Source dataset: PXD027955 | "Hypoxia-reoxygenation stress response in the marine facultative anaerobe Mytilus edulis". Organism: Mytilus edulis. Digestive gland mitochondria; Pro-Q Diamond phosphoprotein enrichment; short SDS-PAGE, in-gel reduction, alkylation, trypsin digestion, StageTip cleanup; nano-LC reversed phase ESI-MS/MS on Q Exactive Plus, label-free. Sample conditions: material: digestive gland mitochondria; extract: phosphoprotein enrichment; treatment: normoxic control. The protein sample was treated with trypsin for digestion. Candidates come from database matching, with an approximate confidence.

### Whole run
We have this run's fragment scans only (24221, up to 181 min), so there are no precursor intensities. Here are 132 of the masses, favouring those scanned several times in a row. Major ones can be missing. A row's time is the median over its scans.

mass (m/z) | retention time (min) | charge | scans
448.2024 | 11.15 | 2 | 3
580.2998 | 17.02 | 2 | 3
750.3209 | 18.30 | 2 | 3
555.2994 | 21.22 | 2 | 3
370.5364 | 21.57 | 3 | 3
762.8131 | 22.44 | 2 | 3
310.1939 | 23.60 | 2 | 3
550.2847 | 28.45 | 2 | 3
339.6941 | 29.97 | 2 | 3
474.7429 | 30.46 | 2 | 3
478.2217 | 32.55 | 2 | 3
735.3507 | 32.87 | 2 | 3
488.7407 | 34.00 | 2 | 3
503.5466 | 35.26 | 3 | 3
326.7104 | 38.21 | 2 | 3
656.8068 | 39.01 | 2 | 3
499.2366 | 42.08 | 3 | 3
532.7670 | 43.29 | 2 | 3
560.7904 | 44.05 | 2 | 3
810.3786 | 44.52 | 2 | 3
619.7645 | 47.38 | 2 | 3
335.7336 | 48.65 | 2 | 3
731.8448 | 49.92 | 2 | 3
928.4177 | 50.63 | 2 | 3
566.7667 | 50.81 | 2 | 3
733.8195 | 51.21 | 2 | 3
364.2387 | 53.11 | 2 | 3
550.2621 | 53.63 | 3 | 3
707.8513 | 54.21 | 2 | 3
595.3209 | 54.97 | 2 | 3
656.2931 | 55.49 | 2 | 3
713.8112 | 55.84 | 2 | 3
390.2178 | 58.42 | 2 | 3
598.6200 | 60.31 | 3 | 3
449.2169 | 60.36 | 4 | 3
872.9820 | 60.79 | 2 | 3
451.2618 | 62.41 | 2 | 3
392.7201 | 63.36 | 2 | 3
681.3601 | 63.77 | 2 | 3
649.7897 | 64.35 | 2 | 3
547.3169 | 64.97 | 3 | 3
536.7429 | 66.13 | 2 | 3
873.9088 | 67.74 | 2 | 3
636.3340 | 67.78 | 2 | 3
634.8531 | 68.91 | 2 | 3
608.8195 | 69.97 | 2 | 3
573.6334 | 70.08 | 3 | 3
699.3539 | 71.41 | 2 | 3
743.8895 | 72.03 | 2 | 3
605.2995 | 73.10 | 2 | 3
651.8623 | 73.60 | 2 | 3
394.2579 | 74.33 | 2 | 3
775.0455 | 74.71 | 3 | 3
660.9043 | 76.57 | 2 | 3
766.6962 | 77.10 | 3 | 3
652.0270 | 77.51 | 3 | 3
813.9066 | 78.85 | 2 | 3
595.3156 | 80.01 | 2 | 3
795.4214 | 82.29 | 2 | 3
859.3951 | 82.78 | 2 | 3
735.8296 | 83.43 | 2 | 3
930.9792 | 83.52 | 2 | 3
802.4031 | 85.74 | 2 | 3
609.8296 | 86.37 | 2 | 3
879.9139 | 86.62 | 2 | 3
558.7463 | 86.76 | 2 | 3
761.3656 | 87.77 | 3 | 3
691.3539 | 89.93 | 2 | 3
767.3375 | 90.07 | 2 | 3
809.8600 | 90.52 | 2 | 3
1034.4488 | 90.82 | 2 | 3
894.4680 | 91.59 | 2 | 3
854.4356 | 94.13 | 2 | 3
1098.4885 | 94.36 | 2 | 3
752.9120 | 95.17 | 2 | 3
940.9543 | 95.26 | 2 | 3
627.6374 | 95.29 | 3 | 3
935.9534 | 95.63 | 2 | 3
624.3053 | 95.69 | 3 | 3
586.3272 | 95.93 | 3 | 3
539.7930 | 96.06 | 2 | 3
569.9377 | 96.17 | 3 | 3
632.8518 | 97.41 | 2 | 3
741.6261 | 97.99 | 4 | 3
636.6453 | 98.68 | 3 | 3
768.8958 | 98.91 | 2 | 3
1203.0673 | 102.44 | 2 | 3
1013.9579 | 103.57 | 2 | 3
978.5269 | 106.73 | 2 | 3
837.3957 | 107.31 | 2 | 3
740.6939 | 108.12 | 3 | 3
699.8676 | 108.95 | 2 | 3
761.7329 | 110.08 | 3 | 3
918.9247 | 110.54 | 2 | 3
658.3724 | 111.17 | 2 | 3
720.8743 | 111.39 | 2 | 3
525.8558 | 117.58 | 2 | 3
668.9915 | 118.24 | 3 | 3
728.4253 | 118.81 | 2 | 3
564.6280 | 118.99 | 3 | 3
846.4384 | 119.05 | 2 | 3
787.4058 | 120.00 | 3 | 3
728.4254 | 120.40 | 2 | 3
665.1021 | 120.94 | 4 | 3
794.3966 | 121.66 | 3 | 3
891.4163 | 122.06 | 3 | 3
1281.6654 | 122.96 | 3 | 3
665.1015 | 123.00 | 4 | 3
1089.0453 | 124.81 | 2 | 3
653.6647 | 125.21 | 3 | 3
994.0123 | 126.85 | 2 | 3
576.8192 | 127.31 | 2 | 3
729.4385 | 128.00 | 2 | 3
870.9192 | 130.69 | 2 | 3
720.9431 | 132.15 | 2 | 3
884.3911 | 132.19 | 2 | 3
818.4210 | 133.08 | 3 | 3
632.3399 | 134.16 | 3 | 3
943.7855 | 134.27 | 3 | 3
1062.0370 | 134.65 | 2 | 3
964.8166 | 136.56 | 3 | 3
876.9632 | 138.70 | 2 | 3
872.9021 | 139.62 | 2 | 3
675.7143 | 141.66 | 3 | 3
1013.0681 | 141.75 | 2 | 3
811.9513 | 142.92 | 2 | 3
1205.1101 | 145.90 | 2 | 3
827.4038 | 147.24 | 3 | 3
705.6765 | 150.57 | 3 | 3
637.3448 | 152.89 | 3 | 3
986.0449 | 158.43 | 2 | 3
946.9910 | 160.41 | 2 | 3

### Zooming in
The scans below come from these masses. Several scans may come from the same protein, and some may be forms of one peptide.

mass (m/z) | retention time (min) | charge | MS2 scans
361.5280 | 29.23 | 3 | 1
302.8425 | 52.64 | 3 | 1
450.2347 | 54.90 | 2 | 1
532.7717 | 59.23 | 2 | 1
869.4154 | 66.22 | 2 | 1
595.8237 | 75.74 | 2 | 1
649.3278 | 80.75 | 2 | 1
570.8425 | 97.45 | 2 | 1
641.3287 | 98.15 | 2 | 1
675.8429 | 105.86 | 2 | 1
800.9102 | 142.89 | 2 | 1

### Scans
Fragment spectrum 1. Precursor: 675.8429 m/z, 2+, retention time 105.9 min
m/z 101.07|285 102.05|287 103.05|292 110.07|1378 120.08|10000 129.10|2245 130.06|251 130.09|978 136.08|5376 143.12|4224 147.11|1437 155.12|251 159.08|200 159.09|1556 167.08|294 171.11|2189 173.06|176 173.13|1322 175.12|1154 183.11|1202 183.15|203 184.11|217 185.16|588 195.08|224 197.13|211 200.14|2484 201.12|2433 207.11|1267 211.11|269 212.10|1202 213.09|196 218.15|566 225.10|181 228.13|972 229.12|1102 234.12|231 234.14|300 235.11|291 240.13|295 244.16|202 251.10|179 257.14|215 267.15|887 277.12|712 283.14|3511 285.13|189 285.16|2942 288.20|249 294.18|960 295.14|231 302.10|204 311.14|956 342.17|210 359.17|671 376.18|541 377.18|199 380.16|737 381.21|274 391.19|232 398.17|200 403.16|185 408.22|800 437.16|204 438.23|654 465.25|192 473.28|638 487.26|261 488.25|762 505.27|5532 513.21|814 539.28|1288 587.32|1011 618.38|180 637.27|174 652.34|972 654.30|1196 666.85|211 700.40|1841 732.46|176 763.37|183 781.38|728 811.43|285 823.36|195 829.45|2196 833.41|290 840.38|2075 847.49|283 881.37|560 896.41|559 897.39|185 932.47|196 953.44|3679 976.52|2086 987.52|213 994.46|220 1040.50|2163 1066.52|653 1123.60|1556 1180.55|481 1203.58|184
Proposed peptide: GINLGDEFPNFK
Confidence: 90%
Source protein: PRDX6 (MEDL_40525, A0A8S3T2J0)
What each peak is: 102.05 immonium E, 120.08 immonium F, 129.10 y1-H2O, 130.09 y1-NH3, 143.12 a2, 147.11 y1, 171.11 b2, 285.16 b3, 294.18 y2, 302.10 int. GDE, 359.17 int. FPN, 381.21 b4-NH3, 391.19 y6++, 408.22 y3, 438.23 b5-NH3, 487.26 y4-H2O, 488.25 y4-NH3, 505.27 y4, 652.34 y5, 763.37 y6-H2O, 781.38 y6, 896.41 y7, 953.44 y8, 1066.52 y9, 1180.55 y10

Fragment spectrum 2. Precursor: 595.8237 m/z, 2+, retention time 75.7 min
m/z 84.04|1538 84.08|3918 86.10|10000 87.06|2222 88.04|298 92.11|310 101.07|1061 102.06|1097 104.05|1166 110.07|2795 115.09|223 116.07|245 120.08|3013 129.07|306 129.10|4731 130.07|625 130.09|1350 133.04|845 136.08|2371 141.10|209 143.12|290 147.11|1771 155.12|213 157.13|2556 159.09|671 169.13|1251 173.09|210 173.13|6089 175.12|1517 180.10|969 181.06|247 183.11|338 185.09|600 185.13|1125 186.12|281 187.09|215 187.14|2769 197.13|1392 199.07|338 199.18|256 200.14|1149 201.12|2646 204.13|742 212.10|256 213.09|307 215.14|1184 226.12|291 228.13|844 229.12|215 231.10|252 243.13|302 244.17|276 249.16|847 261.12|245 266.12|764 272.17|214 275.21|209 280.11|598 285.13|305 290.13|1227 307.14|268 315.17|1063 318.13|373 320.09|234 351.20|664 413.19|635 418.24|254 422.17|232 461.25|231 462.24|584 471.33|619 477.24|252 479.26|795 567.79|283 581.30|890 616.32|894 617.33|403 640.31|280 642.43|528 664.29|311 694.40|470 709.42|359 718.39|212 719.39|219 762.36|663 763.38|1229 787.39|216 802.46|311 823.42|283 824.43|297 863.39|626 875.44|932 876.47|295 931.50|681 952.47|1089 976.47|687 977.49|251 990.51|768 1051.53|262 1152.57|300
Proposed peptide: SLNLFHQFGK
Confidence: 90%
Source protein: oxaloacetate tautomerase (MEDL_638, A0A8S3PNM3)
What each peak is: 84.04 immonium Q-NH3, 84.08 immonium K-NH3, 86.10 immonium L/I, 87.06 immonium N, 101.07 immonium Q, 110.07 immonium H, 120.08 immonium F, 129.10 y1-H2O, 130.09 y1-NH3, 147.11 y1, 173.13 a2, 183.11 b2-H2O, 186.12 y2-H2O, 201.12 b2, 204.13 y2, 315.17 b3, 351.20 y3, 413.19 int. FHQ, 461.25 y4-H2O, 462.24 y4-NH3, 479.26 y4, 616.32 y5, 763.38 y6, 823.42 b7-NH3, 876.47 y7, 990.51 y8

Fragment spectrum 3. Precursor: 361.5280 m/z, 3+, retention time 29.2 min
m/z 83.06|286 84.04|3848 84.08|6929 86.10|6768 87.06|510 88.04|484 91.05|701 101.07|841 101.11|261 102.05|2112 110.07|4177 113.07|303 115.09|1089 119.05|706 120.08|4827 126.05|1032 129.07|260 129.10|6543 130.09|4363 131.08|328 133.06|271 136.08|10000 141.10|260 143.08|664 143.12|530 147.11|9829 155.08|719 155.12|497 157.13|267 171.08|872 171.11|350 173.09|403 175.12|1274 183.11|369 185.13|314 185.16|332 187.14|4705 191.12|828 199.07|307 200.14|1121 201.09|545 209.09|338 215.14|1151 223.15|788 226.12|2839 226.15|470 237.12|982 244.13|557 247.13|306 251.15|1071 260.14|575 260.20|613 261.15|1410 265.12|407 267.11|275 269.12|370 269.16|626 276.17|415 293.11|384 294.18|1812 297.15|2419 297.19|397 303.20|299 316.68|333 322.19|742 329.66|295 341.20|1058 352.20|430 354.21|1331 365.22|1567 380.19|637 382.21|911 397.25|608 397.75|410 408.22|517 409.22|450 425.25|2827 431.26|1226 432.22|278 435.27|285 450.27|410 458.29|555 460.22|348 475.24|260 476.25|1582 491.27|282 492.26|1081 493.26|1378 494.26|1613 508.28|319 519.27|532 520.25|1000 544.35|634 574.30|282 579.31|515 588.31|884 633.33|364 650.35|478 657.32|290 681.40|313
Proposed peptide: KPGAAYEAFK picked at isotope +1
Confidence: 99%
Source protein: Eukaryotic translation initiation factor 2 subunit 1 (MEDL_47404, A0A8S3TTB9)
What each peak is: 84.04 immonium E-H2O, 84.08 immonium K-NH3, 101.11 a1, 102.05 immonium E, 120.08 immonium F, 129.10 y1-H2O, 130.09 y1-NH3, 136.08 immonium Y, 147.11 y1, 183.11 y3++, 226.12 int. PGA, 226.15 b2, 276.17 y2-H2O, 294.18 y2, 297.15 int. PGAA, 354.21 b4, 365.22 y3, 397.25 a5, 408.22 b5-NH3, 425.25 b5, 460.22 int. PGAAY, 476.25 y4-H2O, 494.26 y4, 588.31 b6, 657.32 y5

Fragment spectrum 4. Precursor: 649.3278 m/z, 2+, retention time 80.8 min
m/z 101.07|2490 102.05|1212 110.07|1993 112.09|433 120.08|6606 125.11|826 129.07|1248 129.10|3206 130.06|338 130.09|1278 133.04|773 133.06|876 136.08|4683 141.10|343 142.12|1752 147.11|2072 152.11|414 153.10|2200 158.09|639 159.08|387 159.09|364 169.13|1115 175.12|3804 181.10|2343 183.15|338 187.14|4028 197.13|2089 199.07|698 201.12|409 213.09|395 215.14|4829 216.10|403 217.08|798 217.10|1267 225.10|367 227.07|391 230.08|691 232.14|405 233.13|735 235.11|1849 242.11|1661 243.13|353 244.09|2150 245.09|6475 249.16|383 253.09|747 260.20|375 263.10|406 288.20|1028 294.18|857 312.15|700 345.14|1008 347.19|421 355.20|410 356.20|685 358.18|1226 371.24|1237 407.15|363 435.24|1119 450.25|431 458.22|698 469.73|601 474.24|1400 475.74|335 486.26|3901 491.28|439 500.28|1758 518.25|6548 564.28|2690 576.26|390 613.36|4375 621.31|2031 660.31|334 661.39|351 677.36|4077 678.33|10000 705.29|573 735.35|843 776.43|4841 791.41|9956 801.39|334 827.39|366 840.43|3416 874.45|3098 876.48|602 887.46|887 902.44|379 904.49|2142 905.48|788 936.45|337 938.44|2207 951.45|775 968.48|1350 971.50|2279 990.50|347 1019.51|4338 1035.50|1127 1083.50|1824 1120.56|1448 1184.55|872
Proposed peptide: LTDQYLEM(ox)LR
Confidence: 99%
Source protein: ERLIN (MEDL_40611, A0A8S3T2U0)
What each peak is: 101.07 immonium Q, 102.05 immonium E, 112.09 immonium R-NH3, 136.08 immonium Y, 158.09 y1-NH3, 175.12 y1, 187.14 a2, 197.13 b2-H2O, 215.14 b2, 288.20 y2, 312.15 b3-H2O, 345.14 int. TDQ, 371.24 y3-CH4SO, 407.15 int. DQY, 435.24 y3, 458.22 b4, 475.74 y7-H2O++, 500.28 y4-CH4SO, 564.28 y4, 613.36 y5-CH4SO, 677.36 y5, 776.43 y6-CH4SO, 840.43 y6, 904.49 y7-CH4SO, 951.45 y7-NH3, 968.48 y7, 1019.51 y8-CH4SO, 1083.50 y8, 1120.56 y9-CH4SO, 1184.55 y9

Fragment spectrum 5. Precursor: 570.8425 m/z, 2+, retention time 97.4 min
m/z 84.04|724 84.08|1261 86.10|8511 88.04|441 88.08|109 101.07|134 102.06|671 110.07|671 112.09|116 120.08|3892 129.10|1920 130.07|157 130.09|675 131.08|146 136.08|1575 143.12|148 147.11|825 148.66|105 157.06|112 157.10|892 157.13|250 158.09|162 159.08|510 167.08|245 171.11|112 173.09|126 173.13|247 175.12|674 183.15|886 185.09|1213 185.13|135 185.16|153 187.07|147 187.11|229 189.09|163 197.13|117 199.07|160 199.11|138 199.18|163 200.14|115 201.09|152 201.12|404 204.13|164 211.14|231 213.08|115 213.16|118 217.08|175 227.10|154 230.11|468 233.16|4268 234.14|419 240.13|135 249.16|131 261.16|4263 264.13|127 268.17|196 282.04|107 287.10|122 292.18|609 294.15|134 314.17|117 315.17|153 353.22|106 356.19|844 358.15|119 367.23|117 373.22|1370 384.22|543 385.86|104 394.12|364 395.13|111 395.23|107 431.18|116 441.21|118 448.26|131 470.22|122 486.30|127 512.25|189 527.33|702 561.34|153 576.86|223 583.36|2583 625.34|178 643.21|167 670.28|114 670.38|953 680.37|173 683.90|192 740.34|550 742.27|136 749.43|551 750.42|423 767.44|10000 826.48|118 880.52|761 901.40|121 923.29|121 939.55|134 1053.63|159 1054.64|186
Proposed peptide: FLIPSPIPTR
Confidence: 99%
Source protein: Calcium-regulated heat-stable protein 1,Cold shock domain-containing protein C2,Cold shock domain-containing protein CG9705,Calcium-regulated heat stable protein 1 (MEDL_28164, A0A8S3S0W4)
What each peak is: 86.10 immonium L/I, 112.09 immonium R-NH3, 120.08 immonium F, 157.10 int. PS-CO, 158.09 y1-NH3, 167.08 int. PS-H2O, 171.11 int. PT-CO, 175.12 y1, 183.15 int. IP-CO, 185.09 int. PS, 199.11 int. PT, 211.14 int. IP, 233.16 a2, 261.16 b2, 292.18 y5++, 356.19 y3-NH3, 373.22 y3, 384.22 y7++, 395.23 int. IPSP, 486.30 y4, 583.36 y5, 670.38 y6, 749.43 y7-H2O, 767.44 y7, 880.52 y8

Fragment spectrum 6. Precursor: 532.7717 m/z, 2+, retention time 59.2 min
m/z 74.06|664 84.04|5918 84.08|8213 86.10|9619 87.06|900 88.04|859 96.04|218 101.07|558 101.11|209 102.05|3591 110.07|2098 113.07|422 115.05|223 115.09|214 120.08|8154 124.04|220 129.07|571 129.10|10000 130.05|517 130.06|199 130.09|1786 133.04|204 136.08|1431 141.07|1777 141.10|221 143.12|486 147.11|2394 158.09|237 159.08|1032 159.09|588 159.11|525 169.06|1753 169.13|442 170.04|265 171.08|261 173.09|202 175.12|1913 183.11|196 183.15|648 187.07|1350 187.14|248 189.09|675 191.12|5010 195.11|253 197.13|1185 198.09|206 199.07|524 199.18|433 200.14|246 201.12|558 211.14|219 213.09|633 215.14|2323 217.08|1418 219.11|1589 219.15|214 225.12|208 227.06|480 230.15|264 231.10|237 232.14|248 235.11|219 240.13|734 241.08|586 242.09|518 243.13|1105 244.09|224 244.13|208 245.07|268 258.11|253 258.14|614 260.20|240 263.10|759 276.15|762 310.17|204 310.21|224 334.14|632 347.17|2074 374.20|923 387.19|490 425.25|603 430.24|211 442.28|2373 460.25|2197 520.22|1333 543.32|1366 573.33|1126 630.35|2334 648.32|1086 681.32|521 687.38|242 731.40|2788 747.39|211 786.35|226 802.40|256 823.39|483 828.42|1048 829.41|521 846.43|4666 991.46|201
Proposed peptide: AFDTSTPIGR
Confidence: 99%
Source protein: oxaloacetate tautomerase (MEDL_638, A0A8S3PNM3)
What each peak is: 74.06 immonium T, 86.10 immonium L/I, 88.04 immonium D, 120.08 immonium F, 158.09 y1-NH3, 175.12 y1, 191.12 a2, 219.11 b2, 232.14 y2, 334.14 b3, 387.19 int. TSTP, 425.25 y4-NH3, 442.28 y4, 543.32 y5, 630.35 y6, 731.40 y7, 828.42 y8-H2O, 829.41 y8-NH3, 846.43 y8

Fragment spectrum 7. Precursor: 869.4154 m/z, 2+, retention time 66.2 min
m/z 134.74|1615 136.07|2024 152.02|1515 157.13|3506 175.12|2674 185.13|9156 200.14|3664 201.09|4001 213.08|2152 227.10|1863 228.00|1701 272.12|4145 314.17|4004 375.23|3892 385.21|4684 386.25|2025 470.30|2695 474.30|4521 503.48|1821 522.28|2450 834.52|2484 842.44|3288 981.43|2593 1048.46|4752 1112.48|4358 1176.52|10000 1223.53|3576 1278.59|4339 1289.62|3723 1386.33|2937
Proposed peptide: LAEALQDNM(ox)M(ox)DVTVR
Confidence: 99%
Source protein: PCME (MEDL_7284, A0A8S3QC97)
What each peak is: 157.13 a2, 175.12 y1, 185.13 b2, 272.12 int. AEA, 314.17 b3, 375.23 y3, 385.21 b4, 474.30 y4, 1176.52 y10-CH4SO, 1289.62 y11-CH4SO

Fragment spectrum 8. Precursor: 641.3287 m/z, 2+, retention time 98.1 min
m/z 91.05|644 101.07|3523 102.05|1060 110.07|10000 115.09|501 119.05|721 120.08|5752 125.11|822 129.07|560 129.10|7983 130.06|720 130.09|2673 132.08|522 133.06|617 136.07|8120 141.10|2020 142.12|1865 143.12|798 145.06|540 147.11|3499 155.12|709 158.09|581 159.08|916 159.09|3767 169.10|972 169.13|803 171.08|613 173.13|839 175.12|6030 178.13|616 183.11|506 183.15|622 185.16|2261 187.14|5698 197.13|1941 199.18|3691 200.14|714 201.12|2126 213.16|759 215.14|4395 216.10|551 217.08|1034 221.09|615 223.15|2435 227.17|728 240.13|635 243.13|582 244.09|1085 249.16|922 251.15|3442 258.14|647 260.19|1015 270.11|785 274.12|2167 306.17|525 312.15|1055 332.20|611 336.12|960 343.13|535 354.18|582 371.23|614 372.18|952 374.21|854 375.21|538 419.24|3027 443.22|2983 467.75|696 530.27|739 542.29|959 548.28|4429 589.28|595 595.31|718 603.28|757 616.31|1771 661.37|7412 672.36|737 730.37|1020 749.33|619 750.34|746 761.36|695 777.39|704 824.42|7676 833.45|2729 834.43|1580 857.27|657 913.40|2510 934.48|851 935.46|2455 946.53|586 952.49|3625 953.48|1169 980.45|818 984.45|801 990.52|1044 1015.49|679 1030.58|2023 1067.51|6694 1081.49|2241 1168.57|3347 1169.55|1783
Relative to scan 4, this peptide measures about 16.00 Da lighter. The peaks in common include scan 4's b2 and y1. Shifted by that mass: that scan's y3 to 419.24, y4 to 548.28, y5 to 661.37, y6 to 824.42, y7 to 952.49.
Proposed peptide: LTDQYLEMLR
Confidence: 99%
Source protein: ERLIN (MEDL_40611, A0A8S3T2U0)
What each peak is: 101.07 immonium Q, 102.05 immonium E, 136.07 immonium Y, 158.09 y1-NH3, 175.12 y1, 187.14 a2, 197.13 b2-H2O, 215.14 b2, 312.15 b3-H2O, 419.24 y3, 467.75 y7-H2O++, 530.27 y4-H2O, 548.28 y4, 603.28 b5-H2O, 661.37 y5, 824.42 y6, 934.48 y7-H2O, 935.46 y7-NH3, 952.49 y7, 1067.51 y8, 1168.57 y9

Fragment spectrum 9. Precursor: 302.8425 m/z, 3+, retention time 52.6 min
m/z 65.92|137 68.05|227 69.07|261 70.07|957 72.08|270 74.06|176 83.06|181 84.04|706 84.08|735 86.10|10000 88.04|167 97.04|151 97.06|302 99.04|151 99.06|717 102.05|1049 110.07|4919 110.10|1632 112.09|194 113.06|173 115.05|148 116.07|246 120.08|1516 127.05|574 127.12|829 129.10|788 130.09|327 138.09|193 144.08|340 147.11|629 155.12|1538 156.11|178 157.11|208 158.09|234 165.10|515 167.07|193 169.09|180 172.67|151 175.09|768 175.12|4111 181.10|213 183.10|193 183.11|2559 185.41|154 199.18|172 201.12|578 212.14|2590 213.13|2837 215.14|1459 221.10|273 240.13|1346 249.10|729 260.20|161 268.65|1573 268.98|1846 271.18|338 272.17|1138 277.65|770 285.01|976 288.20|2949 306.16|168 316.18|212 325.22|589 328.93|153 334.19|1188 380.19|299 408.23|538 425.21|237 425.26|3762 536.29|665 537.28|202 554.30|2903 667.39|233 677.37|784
Proposed peptide: (pyro)-QKIEHIR
Confidence: 45%
Other contenders: (pyro)-QKIEIHR - 30%
What each peak is (best match): 84.04 a1, 84.08 immonium K-NH3, 86.10 immonium L/I, 102.05 immonium E, 110.07 immonium H, 112.09 immonium R-NH3, 157.11 y1-H2O, 158.09 y1-NH3, 175.12 y1, 212.14 a2, 213.13 y3++, 240.13 b2, 268.65 y4-H2O++, 271.18 y2-NH3, 277.65 y4++, 288.20 y2, 325.22 a3, 334.19 y5++, 380.19 int. IEH, 408.23 y3-NH3, 425.26 y3, 536.29 y4-H2O, 554.30 y4, 667.39 y5

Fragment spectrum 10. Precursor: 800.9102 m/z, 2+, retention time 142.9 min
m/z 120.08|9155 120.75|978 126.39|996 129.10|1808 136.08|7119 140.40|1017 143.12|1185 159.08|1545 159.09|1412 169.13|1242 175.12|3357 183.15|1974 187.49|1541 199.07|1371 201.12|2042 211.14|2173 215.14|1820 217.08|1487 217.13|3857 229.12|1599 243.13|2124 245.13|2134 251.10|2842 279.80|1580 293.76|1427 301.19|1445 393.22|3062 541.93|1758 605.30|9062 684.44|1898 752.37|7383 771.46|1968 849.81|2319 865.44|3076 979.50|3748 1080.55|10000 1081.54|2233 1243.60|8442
Proposed peptide: LPFYTNLFPDAFR
Confidence: 99%
Source protein: E3 ubiquitin-protein ligase MARCHF5 (MEDL_59916, A0A8S3UPK2)
What each peak is: 120.08 immonium F, 136.08 immonium Y, 175.12 y1, 183.15 a2, 211.14 b2, 217.13 int. PF-CO, 245.13 int. PF, 393.22 y3, 605.30 y5, 752.37 y6, 865.44 y7, 979.50 y8, 1080.55 y9, 1243.60 y10

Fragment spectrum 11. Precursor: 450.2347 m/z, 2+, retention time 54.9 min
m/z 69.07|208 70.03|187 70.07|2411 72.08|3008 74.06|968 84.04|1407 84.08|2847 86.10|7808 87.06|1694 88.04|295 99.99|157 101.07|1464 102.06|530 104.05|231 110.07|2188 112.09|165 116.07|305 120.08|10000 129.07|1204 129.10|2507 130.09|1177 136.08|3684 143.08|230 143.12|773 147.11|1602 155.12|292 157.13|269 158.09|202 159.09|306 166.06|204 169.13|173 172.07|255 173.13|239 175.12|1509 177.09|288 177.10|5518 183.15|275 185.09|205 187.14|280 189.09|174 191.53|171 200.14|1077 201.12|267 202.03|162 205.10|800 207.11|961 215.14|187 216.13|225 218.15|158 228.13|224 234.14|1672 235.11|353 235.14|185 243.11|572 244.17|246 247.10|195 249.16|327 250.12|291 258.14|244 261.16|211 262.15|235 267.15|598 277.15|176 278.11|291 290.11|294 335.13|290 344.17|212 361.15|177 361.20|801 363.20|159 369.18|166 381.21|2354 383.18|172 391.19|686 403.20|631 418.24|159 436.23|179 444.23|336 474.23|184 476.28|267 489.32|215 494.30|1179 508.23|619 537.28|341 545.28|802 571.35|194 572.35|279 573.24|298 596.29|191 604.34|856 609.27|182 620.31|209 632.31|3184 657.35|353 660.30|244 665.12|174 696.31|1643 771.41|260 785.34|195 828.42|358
Proposed peptide: AGNYLFSK
Confidence: 99%
Source protein: Latrophilin-like protein LAT-2 (MEDL_17209, A0A8S3R4M2)
What each peak is: 84.08 immonium K-NH3, 86.10 immonium L/I, 87.06 immonium N, 101.07 a2, 120.08 immonium F, 129.07 b2, 129.10 y1-H2O, 130.09 y1-NH3, 136.08 immonium Y, 147.11 y1, 216.13 y2-H2O, 234.14 y2, 243.11 b3, 335.13 int. GNY, 363.20 y3-H2O, 381.21 y3, 391.19 int. NYL, 476.28 y4-H2O, 494.30 y4, 657.35 y5, 771.41 y6, 828.42 y7

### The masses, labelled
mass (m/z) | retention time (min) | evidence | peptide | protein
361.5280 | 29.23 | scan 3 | KPGAAYEAFK picked at isotope +1 | Eukaryotic translation initiation factor 2 subunit 1 (A0A8S3TTB9)
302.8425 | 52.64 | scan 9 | (pyro)-QKIEHIR (only a guess) | -
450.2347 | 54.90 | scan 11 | AGNYLFSK | Latrophilin-like protein LAT-2 (A0A8S3R4M2)
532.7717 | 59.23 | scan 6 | AFDTSTPIGR | oxaloacetate tautomerase (A0A8S3PNM3)
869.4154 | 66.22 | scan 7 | LAEALQDNM(ox)M(ox)DVTVR | PCME (A0A8S3QC97)
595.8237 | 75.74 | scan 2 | SLNLFHQFGK | oxaloacetate tautomerase (A0A8S3PNM3)
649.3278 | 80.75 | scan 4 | LTDQYLEM(ox)LR | ERLIN (A0A8S3T2U0)
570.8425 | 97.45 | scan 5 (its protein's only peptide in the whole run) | FLIPSPIPTR | Calcium-regulated heat-stable protein 1,Cold shock domain-containing protein C2,Cold shock domain-containing protein CG9705,Calcium-regulated heat stable protein 1 (A0A8S3S0W4) (rests on one peptide)
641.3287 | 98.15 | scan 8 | LTDQYLEMLR | ERLIN (A0A8S3T2U0)
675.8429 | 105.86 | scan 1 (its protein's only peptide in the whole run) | GINLGDEFPNFK | PRDX6 (A0A8S3T2J0) (rests on one peptide)
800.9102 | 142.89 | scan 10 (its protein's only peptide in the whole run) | LPFYTNLFPDAFR | E3 ubiquitin-protein ligase MARCHF5 (A0A8S3UPK2) (rests on one peptide)

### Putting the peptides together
- Scans 2 and 6: 2 peptides of oxaloacetate tautomerase (MEDL_638, A0A8S3PNM3). These scans cover residues 53-62 and 173-182 of its 271 residues.